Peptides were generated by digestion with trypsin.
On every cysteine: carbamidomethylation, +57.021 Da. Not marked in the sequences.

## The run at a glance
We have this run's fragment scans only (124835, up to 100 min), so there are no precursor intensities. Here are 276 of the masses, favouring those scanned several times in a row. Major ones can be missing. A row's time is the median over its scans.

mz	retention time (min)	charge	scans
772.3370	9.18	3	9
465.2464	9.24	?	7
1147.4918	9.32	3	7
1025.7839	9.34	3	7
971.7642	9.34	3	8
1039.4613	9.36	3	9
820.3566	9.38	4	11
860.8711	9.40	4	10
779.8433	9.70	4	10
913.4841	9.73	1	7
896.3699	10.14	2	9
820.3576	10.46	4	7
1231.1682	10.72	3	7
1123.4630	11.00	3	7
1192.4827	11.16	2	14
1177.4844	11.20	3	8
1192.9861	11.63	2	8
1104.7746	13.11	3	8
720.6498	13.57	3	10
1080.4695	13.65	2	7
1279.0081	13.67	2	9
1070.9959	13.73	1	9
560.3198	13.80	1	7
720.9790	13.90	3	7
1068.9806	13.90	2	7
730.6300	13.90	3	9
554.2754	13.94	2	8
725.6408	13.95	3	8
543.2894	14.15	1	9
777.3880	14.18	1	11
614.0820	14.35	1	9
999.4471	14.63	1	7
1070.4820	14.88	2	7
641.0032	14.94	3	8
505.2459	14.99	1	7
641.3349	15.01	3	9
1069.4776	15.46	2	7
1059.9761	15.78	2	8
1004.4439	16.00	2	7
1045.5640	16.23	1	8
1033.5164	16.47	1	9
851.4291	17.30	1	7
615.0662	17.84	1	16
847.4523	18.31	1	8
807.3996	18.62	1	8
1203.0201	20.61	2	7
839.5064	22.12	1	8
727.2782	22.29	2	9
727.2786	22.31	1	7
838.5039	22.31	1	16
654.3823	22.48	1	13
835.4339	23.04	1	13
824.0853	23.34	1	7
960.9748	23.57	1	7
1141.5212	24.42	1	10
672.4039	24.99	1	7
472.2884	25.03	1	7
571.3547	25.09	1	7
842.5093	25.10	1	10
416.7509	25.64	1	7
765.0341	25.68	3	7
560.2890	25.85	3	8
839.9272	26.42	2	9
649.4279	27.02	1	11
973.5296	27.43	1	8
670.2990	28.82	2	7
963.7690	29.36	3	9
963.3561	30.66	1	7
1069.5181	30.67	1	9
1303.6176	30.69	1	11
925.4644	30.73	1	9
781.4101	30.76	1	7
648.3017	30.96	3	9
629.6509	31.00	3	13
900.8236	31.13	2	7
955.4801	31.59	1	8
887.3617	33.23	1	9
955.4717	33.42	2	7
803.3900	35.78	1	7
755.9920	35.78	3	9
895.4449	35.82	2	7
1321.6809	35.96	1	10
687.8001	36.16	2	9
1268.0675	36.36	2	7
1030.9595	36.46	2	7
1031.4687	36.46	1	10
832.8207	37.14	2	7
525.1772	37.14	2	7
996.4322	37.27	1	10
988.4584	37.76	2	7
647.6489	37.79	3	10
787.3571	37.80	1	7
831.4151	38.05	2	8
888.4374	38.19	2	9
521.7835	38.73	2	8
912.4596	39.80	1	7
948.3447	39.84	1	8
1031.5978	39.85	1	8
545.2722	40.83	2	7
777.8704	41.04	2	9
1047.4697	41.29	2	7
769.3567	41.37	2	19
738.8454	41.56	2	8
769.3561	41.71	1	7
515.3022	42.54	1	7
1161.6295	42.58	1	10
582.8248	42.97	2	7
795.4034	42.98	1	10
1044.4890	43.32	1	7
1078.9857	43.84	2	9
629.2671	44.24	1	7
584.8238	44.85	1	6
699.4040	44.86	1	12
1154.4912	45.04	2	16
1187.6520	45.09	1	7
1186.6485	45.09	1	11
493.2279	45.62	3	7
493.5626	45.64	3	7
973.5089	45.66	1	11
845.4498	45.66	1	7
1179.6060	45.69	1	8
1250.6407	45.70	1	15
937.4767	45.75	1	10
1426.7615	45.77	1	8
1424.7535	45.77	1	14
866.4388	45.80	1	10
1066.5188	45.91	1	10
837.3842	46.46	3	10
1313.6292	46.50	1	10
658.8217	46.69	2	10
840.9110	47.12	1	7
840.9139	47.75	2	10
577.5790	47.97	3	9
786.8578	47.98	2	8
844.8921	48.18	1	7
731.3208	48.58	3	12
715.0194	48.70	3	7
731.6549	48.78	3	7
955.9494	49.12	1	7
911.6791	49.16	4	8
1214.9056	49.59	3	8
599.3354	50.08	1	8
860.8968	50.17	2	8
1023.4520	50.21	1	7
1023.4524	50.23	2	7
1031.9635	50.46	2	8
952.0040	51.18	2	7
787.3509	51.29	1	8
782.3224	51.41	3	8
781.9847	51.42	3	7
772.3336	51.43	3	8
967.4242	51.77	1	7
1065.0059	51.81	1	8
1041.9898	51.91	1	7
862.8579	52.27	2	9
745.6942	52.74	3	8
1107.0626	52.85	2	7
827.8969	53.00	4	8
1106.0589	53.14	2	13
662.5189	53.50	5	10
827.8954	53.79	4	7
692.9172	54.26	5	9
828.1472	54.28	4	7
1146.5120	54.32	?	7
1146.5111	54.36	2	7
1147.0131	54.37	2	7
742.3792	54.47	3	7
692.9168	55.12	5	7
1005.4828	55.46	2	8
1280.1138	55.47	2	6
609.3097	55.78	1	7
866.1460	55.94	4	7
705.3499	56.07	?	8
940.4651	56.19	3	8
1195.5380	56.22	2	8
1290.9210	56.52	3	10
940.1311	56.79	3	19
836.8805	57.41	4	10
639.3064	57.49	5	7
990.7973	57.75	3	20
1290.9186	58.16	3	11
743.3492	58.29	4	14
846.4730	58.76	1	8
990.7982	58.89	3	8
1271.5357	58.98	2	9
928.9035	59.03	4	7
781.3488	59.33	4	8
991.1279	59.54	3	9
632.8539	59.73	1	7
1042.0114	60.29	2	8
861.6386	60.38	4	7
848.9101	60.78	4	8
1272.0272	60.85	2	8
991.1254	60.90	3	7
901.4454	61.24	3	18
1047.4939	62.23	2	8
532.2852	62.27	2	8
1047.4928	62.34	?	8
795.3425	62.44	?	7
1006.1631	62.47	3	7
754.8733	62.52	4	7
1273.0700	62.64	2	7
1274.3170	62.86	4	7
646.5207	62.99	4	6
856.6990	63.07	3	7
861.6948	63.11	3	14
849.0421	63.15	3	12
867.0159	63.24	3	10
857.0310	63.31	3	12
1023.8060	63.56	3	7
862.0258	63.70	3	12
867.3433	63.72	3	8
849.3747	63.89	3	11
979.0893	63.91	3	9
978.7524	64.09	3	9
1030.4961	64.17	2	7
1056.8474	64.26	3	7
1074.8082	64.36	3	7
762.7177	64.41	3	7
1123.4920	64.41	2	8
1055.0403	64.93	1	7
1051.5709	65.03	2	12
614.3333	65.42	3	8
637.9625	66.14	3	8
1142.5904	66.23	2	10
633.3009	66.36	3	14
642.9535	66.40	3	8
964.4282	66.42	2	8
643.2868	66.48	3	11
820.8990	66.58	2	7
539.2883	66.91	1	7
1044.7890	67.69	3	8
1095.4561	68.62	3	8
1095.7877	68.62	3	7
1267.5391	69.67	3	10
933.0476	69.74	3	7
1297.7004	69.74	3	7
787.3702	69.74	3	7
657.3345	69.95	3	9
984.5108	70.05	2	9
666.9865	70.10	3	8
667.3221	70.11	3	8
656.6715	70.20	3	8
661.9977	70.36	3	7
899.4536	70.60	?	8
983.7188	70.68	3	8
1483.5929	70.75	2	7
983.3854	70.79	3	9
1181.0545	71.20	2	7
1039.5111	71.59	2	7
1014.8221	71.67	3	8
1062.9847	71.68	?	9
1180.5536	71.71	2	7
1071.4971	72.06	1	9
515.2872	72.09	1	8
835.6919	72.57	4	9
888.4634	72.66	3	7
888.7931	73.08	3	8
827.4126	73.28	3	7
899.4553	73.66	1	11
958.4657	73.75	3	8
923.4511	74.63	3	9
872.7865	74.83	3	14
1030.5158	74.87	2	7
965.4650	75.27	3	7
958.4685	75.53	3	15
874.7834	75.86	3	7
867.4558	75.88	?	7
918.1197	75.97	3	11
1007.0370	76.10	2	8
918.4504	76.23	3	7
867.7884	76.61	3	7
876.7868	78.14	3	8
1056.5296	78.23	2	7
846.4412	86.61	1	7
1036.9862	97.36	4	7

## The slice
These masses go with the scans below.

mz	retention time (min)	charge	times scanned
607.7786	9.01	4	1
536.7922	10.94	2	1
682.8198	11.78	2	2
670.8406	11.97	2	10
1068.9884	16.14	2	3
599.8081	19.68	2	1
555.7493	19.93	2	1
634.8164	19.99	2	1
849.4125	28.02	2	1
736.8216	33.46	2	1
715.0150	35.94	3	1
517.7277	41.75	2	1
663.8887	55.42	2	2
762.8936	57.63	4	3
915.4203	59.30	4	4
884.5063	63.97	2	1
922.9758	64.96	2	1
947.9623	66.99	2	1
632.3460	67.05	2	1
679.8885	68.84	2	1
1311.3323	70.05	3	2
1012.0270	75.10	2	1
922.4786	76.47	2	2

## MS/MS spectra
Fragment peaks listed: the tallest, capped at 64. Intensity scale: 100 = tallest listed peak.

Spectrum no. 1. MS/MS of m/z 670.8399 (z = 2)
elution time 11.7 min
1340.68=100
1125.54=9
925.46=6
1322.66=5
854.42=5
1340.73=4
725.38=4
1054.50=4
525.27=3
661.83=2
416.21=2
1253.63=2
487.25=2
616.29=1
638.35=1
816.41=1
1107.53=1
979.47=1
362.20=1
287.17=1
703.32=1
Fragment annotation: 287.17 -> b3, 362.20 -> y3, 416.21 -> b4, 487.25 -> b5, 525.27 -> y4, 616.29 -> b6, 638.35 -> y5, 661.83 -> p-H2O++, 703.32 -> b7, 725.38 -> y6, 816.41 -> b8, 854.42 -> y7, 925.46 -> y8, 979.47 -> b9, 1054.50 -> y9, 1107.53 -> b10, 1125.54 -> y10, 1253.63 -> y11, 1340.68 -> p
First choice: SKAEAESLYQSK, confident

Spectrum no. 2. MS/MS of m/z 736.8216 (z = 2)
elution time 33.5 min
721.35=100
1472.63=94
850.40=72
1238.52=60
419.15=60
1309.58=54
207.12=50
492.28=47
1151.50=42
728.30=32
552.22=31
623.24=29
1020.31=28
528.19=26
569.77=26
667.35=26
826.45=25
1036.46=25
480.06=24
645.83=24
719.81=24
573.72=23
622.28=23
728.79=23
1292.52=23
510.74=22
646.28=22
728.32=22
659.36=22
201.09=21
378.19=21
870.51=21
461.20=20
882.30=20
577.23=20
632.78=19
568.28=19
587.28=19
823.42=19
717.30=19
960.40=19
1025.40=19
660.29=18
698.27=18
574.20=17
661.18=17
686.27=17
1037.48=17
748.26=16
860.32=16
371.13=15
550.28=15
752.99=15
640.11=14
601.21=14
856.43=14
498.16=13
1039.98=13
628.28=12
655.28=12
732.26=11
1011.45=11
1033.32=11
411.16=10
Fragment annotation: 207.12 -> a2, 419.15 -> b4-H2O, 492.28 -> y4, 623.24 -> b5, 646.28 -> y11-H2O++, 655.28 -> y11++, 721.35 -> y6, 728.30 -> p-NH3++, 850.40 -> y7, 1036.46 -> y8, 1151.50 -> y9, 1238.52 -> y10, 1292.52 -> y11-NH3, 1309.58 -> y11, 1472.63 -> p
First choice: YASDWENDPTFK, confident

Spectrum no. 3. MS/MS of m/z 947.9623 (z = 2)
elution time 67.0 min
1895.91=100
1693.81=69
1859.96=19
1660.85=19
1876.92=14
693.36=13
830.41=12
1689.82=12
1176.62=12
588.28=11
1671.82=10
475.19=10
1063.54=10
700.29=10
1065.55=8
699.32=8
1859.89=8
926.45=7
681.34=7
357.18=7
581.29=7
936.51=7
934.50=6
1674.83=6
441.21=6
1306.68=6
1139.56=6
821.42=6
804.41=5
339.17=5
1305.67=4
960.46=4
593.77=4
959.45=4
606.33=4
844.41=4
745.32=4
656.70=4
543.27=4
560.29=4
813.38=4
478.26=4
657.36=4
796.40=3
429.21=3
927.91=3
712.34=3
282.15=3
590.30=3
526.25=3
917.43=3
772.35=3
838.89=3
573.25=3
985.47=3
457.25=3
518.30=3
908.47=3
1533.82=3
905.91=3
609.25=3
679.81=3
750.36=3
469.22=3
Fragment annotation: 478.26 -> y4, 606.33 -> y5, 693.36 -> y6, 700.29 -> b6-H2O, 813.38 -> b7-H2O, 821.42 -> y7, 934.50 -> y8, 1063.54 -> y9, 1176.62 -> y10, 1305.67 -> y11, 1306.68 -> y11 isotope
First choice: TMQN(+0.98)LEIELQSQLSMK via the M+1 peak, likely or TMQ(+0.98)NLEIELQSQLSMK via the M+1 peak, unlikely

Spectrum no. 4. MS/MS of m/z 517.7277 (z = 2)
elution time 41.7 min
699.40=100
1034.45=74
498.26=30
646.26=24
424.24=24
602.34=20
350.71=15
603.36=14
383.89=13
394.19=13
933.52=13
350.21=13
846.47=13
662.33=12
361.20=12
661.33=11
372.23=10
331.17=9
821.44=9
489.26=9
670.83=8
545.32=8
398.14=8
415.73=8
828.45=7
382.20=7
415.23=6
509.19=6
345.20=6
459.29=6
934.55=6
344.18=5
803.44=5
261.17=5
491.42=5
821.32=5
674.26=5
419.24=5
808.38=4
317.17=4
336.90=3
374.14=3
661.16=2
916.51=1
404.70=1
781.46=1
Fragment annotation: 331.17 -> y4++, 361.20 -> y2, 374.14 -> b3, 404.70 -> y5++, 498.26 -> y3, 661.33 -> y4, 674.26 -> b5, 808.38 -> y5, 1034.45 -> p
First choice: (-17.03)-QDFYHWR, probable

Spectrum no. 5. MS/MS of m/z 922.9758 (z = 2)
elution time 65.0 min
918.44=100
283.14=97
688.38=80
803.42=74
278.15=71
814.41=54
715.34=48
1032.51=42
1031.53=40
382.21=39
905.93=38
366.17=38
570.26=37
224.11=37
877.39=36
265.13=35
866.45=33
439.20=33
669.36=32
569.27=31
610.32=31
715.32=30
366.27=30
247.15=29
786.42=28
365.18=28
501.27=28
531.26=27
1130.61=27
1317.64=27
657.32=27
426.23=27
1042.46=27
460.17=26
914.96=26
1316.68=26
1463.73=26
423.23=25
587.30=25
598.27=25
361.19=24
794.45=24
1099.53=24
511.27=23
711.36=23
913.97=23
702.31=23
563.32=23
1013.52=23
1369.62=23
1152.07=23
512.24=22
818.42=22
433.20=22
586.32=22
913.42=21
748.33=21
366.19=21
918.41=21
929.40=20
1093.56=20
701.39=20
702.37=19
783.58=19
Fragment annotation: 265.13 -> b3-H2O, 283.14 -> b3, 365.18 -> b4-NH3, 382.21 -> b4, 511.27 -> b5-H2O, 569.27 -> b6-NH3, 688.38 -> y6, 715.34 -> b7, 803.42 -> y7, 814.41 -> b8, 913.97 -> p-H2O++, 918.44 -> y8, 1013.52 -> y9-H2O, 1031.53 -> y9, 1130.61 -> y10, 1316.68 -> y12, 1463.73 -> y13
First choice: NPAVFGEVLN(+0.98)DVEELAK, confident

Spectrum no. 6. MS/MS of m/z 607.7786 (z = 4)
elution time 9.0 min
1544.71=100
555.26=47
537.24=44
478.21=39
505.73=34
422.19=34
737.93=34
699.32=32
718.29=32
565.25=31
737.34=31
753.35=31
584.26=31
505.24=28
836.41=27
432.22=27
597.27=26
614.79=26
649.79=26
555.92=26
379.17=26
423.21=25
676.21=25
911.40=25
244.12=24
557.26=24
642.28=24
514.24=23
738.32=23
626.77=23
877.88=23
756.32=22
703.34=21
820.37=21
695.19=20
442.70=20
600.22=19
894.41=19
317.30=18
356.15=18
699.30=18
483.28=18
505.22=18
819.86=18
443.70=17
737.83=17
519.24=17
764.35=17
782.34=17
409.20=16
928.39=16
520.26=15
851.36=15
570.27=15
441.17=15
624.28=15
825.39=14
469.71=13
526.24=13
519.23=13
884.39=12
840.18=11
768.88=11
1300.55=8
Fragment annotation: 432.22 -> y4, 441.17 -> int SSHE, 442.70 -> b9++, 469.71 -> b10-NH3++, 478.21 -> b10++, 505.22 -> b11-NH3++, 537.24 -> b5-H2O, 555.26 -> b5, 557.26 -> b12++, 614.79 -> y11++, 624.28 -> b6-H2O, 642.28 -> b6, 649.79 -> y12-NH3++, 699.30 -> b7, 737.34 -> y14++, 738.32 -> b8-H2O, 756.32 -> b8, 764.35 -> y23+++, 884.39 -> b9, 1544.71 -> y15
First choice: HTQTSSGGQAASSHEQ(+0.98)ARSSAGER, possible

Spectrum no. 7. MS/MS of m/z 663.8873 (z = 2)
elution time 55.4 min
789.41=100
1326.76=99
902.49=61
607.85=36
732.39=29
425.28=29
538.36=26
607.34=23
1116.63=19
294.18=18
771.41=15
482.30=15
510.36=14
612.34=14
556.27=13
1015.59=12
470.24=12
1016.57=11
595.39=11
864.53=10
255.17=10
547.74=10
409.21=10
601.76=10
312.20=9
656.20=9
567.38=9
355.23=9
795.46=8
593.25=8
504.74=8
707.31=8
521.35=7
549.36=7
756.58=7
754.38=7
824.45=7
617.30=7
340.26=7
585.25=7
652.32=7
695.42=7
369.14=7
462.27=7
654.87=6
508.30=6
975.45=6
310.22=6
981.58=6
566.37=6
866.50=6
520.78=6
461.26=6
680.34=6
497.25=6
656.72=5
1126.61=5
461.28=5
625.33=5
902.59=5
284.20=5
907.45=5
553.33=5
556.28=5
Fragment annotation: 284.20 -> a3, 294.18 -> b3-H2O, 312.20 -> b3, 425.28 -> b4, 508.30 -> y9++, 510.36 -> a5, 538.36 -> b5, 595.39 -> b6, 607.34 -> y11++, 654.87 -> p-H2O++, 732.39 -> y6, 771.41 -> y7-H2O, 789.41 -> y7, 902.49 -> y8, 1015.59 -> y9, 1116.63 -> y10
First choice: LPTLLGTQQLSR, confident

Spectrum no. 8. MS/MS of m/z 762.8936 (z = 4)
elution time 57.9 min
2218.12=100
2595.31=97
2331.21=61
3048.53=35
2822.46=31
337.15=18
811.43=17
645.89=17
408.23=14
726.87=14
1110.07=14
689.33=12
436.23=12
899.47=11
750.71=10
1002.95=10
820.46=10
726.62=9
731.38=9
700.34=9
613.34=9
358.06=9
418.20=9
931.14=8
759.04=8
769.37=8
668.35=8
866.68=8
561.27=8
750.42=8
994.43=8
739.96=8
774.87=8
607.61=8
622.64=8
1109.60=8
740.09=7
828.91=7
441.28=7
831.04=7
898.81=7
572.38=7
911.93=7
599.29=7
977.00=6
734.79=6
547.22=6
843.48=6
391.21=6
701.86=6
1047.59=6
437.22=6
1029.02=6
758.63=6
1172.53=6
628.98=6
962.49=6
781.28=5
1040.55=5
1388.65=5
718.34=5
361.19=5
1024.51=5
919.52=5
Fragment annotation: 337.15 -> b3-H2O, 361.19 -> int MTK, 436.23 -> b4-H2O, 599.29 -> b5-H2O, 700.34 -> b6-H2O, 718.34 -> b6, 758.63 -> p-NH3++++, 811.43 -> y21+++, 820.46 -> y7, 898.81 -> y23+++, 919.52 -> y8, 1047.59 -> y9, 2218.12 -> y19, 2331.21 -> y20, 2595.31 -> y22, 2822.46 -> y24, 3048.53 -> p
First choice: EPQVYTLPPSREEMTKN(+0.98)QVSLTCLVK, possible or EPQVYTLPPSREEMTKNQVSLTCLVK via the M+1 peak, unlikely
Deamidation and a 13C precursor both add about 1 Da.

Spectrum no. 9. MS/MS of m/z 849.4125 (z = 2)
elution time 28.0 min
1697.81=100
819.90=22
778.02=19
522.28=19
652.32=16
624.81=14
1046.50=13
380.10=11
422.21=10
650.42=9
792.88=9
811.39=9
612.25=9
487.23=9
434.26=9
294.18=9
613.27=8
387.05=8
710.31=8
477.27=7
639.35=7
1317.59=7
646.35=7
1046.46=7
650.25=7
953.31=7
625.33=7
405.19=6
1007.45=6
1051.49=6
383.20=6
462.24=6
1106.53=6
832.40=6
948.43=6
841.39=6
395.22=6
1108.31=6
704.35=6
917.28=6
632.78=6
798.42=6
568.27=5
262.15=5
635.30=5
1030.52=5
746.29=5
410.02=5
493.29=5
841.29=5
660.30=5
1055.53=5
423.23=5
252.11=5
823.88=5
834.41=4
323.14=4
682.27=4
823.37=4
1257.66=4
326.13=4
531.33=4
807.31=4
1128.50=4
Fragment annotation: 252.11 -> b2, 323.14 -> b3, 405.19 -> b4-NH3, 422.21 -> b4, 434.26 -> y4, 632.78 -> b12++, 635.30 -> b6-NH3, 652.32 -> b6, 834.41 -> y8, 1046.50 -> y10, 1697.81 -> p
First choice: NHAVVMPDADVDSTVK, probable

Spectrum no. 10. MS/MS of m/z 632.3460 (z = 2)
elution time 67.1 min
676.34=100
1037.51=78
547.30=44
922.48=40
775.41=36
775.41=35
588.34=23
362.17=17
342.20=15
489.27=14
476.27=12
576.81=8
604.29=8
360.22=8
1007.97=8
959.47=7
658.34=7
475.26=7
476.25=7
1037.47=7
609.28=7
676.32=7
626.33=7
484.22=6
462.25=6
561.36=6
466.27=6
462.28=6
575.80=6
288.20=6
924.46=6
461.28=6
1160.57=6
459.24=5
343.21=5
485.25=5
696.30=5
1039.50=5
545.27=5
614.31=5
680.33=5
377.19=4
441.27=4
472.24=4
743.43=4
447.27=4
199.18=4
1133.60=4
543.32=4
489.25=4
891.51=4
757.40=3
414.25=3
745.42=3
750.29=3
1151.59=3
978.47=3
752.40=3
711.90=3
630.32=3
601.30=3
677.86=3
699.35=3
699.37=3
Fragment annotation: 199.18 -> a2, 288.20 -> y2, 342.20 -> b3, 362.17 -> int DFV, 459.24 -> y4-NH3, 461.28 -> a4, 475.26 -> int LDFV, 476.27 -> y4, 489.27 -> b4, 547.30 -> y5, 575.80 -> y10++, 588.34 -> b5, 658.34 -> y6-H2O, 676.34 -> y6, 699.37 -> b6-H2O, 757.40 -> y7-H2O, 775.41 -> y7, 922.48 -> y8, 1037.51 -> y9
First choice: LLDFVEAGMIR, confident

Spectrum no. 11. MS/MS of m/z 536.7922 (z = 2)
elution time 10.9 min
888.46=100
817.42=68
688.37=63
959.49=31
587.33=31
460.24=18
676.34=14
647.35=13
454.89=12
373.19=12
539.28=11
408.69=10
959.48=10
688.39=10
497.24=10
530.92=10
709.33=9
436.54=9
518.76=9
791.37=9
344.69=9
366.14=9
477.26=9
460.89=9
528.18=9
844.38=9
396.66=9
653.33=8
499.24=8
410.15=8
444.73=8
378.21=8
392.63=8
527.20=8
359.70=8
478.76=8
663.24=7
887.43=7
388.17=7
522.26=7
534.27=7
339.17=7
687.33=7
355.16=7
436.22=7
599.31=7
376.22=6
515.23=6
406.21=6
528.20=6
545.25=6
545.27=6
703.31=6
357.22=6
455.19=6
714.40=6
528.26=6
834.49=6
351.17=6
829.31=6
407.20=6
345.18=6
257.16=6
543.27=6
Fragment annotation: 344.69 -> y6++, 436.22 -> y8-NH3++, 444.73 -> y8++, 543.27 -> b6, 587.33 -> y5, 653.33 -> b7-H2O, 688.37 -> y6, 817.42 -> y7, 888.46 -> y8, 959.49 -> y9
First choice: LAAETGQVQR, confident

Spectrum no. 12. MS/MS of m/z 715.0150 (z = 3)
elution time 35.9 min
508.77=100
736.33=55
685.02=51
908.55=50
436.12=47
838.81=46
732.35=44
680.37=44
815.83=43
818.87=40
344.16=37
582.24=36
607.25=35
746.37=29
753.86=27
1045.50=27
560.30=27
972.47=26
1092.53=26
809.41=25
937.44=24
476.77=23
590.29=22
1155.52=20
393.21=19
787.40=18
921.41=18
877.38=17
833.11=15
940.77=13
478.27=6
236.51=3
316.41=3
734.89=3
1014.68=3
Fragment annotation: 680.37 -> y6, 732.35 -> b13++, 787.40 -> b7, 809.41 -> y7, 937.44 -> y8, 972.47 -> b9
First choice: KQTIDNSQGAYQEAFDISK, likely

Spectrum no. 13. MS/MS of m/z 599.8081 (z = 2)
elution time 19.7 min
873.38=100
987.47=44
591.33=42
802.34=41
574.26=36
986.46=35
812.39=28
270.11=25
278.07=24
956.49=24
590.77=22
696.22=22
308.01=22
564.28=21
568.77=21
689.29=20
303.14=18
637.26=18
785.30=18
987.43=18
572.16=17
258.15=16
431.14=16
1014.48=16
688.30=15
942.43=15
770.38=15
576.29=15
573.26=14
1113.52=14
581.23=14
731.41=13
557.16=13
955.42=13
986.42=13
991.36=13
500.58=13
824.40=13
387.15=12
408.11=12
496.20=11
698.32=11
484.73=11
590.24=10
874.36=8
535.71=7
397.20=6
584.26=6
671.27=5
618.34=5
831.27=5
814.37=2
Fragment annotation: 484.73 -> y9-H2O++, 573.26 -> y5, 671.27 -> y6-NH3, 688.30 -> y6, 785.30 -> y7-NH3, 802.34 -> y7, 873.38 -> y8, 986.46 -> y9, 987.47 -> y9 isotope
First choice: LVLANDPDADR, possible or IVLANDPDADR, possible
I/L variants: identical fragment masses.

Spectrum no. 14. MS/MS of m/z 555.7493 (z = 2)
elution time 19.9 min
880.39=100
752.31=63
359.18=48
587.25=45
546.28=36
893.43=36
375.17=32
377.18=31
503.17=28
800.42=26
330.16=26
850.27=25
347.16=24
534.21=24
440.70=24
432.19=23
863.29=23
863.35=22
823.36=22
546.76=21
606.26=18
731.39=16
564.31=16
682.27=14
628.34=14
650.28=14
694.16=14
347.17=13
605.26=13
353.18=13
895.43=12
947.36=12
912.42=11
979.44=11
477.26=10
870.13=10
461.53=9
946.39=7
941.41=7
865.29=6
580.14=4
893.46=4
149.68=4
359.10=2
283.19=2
Fragment annotation: 347.17 -> y3, 359.18 -> b3, 432.19 -> y7-NH3++, 440.70 -> y7++, 546.76 -> p-H2O++, 587.25 -> y5-H2O, 605.26 -> y5, 752.31 -> y6, 863.35 -> y7-NH3, 880.39 -> y7, 979.44 -> y8
First choice: MVQFEEN(+0.98)GR, probable

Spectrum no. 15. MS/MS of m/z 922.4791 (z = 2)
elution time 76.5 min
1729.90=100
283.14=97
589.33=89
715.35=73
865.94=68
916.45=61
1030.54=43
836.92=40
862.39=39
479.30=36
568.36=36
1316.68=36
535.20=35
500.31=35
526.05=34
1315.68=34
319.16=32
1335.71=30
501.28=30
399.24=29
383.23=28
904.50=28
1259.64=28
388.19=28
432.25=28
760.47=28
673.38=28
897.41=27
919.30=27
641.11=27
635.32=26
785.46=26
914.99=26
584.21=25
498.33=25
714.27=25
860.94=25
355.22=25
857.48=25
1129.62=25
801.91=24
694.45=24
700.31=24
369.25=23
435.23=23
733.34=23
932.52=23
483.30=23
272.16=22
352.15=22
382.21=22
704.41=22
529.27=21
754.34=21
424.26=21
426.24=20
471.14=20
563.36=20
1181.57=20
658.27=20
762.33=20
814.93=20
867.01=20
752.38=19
Against scan 5, the neutral mass is about 0.99 Da lighter. The peaks in common include scan 5's b3, b4 and b7. Moved by the same mass: that scan's y9 to 1030.54, y10 to 1129.62, y12 to 1315.68.
Fragment annotation: 283.14 -> b3, 382.21 -> b4, 501.28 -> a5, 529.27 -> b5, 589.33 -> y5, 715.35 -> b7, 1030.54 -> y9, 1129.62 -> y10, 1315.68 -> y12, 1316.68 -> y12 isotope, 1729.90 -> y16
First choice: NPAVFGEVLNDVEELAK, probable

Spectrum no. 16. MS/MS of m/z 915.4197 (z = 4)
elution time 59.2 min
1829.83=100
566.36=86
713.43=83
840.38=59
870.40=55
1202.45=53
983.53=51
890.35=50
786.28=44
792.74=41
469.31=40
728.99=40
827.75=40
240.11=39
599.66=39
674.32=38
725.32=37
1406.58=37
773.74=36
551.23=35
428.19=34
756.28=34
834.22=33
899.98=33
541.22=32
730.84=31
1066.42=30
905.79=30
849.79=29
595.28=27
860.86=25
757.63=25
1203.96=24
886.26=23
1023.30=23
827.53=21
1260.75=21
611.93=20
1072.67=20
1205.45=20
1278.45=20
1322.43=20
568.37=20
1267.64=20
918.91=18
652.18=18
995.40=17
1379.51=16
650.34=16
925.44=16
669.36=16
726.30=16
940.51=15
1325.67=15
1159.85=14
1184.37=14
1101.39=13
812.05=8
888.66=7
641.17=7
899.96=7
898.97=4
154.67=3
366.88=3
Fragment annotation: -
First choice: not identified

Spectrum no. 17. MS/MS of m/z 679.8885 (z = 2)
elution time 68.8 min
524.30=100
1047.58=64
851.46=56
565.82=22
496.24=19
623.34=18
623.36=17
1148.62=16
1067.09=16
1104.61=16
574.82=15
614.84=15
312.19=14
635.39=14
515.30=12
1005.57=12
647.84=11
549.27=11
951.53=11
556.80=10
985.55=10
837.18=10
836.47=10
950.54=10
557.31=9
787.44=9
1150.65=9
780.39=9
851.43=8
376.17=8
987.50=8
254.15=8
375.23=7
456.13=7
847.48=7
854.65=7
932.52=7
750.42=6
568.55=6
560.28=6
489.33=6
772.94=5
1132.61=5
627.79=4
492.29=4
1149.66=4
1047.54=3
Fragment annotation: 312.19 -> b3, 524.30 -> y9++, 565.82 -> y10-H2O++, 574.82 -> y10++, 614.84 -> y11-NH3++, 623.34 -> y11++, 635.39 -> y5, 750.42 -> y6, 851.46 -> y7, 932.52 -> y8-H2O, 1047.58 -> y9, 1148.62 -> y10
First choice: LPTPVTDFILSR, confident

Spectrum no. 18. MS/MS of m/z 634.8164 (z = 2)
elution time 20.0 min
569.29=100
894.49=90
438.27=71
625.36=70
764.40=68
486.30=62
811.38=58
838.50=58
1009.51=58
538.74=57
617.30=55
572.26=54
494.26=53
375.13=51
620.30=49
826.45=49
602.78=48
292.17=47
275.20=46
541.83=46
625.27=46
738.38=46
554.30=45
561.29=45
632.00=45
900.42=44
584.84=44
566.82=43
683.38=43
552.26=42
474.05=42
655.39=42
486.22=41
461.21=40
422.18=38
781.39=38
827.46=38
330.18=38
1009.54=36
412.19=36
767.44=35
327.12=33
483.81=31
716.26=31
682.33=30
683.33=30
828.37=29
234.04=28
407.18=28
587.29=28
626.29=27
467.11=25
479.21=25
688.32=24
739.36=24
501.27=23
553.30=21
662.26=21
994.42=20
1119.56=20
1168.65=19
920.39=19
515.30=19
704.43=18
Fragment annotation: 275.20 -> y2, 375.13 -> b3, 438.27 -> y3, 553.30 -> y4, 569.29 -> y9++, 587.29 -> b5, 626.29 -> p-NH3++, 682.33 -> y5, 764.40 -> y6-NH3, 894.49 -> y7, 994.42 -> b8, 1009.51 -> y8, 1119.56 -> y9-H2O
First choice: MQDLVEDYKK, confident

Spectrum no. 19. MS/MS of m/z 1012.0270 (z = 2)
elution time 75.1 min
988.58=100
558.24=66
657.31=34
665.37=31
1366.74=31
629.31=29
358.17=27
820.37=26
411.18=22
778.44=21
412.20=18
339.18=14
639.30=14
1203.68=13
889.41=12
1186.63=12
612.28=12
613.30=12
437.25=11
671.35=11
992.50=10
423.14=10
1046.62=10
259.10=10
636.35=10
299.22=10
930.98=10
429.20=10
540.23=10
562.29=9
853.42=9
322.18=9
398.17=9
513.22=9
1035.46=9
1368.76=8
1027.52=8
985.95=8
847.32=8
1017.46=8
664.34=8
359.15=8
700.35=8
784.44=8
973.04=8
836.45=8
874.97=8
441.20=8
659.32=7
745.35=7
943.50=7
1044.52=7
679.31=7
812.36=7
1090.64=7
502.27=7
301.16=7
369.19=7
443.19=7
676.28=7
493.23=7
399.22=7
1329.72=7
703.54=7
Fragment annotation: 358.17 -> b3, 399.22 -> int VAEV, 411.18 -> b4-H2O, 429.20 -> b4, 437.25 -> y3, 540.23 -> b5-H2O, 558.24 -> b5, 629.31 -> a6, 639.30 -> b6-H2O, 657.31 -> b6, 665.37 -> y5, 778.44 -> y6, 820.37 -> b7, 988.58 -> y8, 1017.46 -> b9-H2O, 1035.46 -> b9, 1186.63 -> y10-NH3, 1203.68 -> y10, 1366.74 -> y11
First choice: EEVAEVYNTPLLDLVYR, confident

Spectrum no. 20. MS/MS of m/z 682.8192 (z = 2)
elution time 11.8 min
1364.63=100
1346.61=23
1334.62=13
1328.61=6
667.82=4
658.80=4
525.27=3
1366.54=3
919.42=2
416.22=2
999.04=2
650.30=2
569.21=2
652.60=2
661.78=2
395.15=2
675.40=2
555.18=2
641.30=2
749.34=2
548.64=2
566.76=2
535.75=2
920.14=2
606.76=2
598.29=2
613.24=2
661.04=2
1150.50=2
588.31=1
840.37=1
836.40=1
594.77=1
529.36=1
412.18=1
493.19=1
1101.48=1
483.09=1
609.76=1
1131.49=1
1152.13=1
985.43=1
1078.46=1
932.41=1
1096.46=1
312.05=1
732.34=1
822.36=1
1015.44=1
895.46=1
Fragment annotation: 412.18 -> b8-NH3++, 416.22 -> b4, 525.27 -> y4, 609.76 -> b11++, 822.36 -> b8-H2O, 840.37 -> b8, 985.43 -> b9-H2O, 1078.46 -> y9, 1131.49 -> b10, 1364.63 -> p
First choice: SKAEAESLYQSK + an aluminium ion in place of three protons (+23.958 Da) (site open), possible

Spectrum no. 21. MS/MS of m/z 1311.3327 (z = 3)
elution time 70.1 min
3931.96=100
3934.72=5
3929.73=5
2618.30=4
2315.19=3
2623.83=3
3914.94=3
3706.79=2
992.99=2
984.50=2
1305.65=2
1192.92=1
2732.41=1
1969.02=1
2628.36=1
Fragment annotation: 1192.92 -> y32+++, 2315.19 -> y20, 2618.30 -> y23
First choice: ILQGNENGNFIISTDPNTNEGVLCVVKPLNYEVNR via the M+1 peak, possible or ILQGNEN(+0.98)GNFIISTDPNTNEGVLCVVKPLNYEVNR, unlikely

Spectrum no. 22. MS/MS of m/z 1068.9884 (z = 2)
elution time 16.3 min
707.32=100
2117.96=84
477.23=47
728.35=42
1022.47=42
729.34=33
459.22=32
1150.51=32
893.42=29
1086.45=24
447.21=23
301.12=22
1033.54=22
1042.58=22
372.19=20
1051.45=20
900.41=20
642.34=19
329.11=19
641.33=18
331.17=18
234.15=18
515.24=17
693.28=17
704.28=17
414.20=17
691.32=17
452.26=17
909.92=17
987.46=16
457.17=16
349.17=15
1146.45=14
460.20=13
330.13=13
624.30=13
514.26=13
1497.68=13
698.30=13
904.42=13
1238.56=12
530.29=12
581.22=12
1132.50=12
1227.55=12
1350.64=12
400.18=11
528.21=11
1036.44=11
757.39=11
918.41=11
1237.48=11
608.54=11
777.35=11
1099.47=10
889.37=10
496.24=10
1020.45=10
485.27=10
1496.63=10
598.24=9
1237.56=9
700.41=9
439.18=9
Fragment annotation: -
First choice: no reliable match
A peptide near this m/z would explain some peaks: VDNALQSGNSQESVTEQDSK [z=2] - 349.17 -> y3, 400.18 -> b4, 477.23 -> y4, 641.33 -> b6, 707.32 -> y6, 728.35 -> b7, 893.42 -> y8, 1022.47 -> y9, 1237.56 -> y11

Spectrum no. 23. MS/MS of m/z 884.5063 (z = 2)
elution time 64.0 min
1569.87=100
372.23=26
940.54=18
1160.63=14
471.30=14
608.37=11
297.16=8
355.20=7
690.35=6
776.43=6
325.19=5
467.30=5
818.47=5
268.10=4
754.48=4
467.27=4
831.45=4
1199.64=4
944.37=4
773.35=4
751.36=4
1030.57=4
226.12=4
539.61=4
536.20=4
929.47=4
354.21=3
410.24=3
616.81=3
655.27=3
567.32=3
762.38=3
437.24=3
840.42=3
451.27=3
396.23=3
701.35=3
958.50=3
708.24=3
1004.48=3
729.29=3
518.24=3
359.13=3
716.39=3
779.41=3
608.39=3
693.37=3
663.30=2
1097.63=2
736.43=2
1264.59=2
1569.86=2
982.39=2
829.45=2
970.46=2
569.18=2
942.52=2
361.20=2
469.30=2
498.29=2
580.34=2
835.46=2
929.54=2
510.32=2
Fragment annotation: 297.16 -> int PAGA, 355.20 -> y3-NH3, 372.23 -> y3, 471.30 -> y4, 608.37 -> b7, 754.48 -> y7, 776.43 -> y16-H2O++, 940.54 -> y9, 1160.63 -> y11, 1569.87 -> y16
First choice: VVPAGALGYADLGIVPQK, probable

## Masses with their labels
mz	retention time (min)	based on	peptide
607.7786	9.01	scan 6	HTQTSSGGQAASSHEQ(+0.98)ARSSAGER (only a guess)
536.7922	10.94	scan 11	LAAETGQVQR
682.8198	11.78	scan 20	SKAEAESLYQSK plus an aluminium ion in place of three protons (+23.958 Da), site not determined (only a guess)
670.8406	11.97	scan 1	SKAEAESLYQSK
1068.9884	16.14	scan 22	not assigned
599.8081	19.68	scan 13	LVLANDPDADR (I or L uncertain)
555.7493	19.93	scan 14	MVQFEEN(+0.98)GR
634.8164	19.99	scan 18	MQDLVEDYKK
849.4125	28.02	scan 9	NHAVVMPDADVDSTVK
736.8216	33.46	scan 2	YASDWENDPTFK
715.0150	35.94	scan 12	KQTIDNSQGAYQEAFDISK (uncertain)
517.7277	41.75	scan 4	(-17.03)-QDFYHWR
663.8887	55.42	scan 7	LPTLLGTQQLSR
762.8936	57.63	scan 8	EPQVYTLPPSREEMTKN(+0.98)QVSLTCLVK (uncertain)
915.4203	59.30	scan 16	not assigned
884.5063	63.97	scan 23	VVPAGALGYADLGIVPQK
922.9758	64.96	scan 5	NPAVFGEVLN(+0.98)DVEELAK
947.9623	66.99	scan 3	TMQN(+0.98)LEIELQSQLSMK via the M+1 peak (uncertain)
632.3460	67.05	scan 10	LLDFVEAGMIR
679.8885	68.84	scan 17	LPTPVTDFILSR
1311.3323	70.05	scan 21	ILQGNENGNFIISTDPNTNEGVLCVVKPLNYEVNR via the M+1 peak (only a guess)
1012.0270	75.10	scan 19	EEVAEVYNTPLLDLVYR
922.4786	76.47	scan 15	NPAVFGEVLNDVEELAK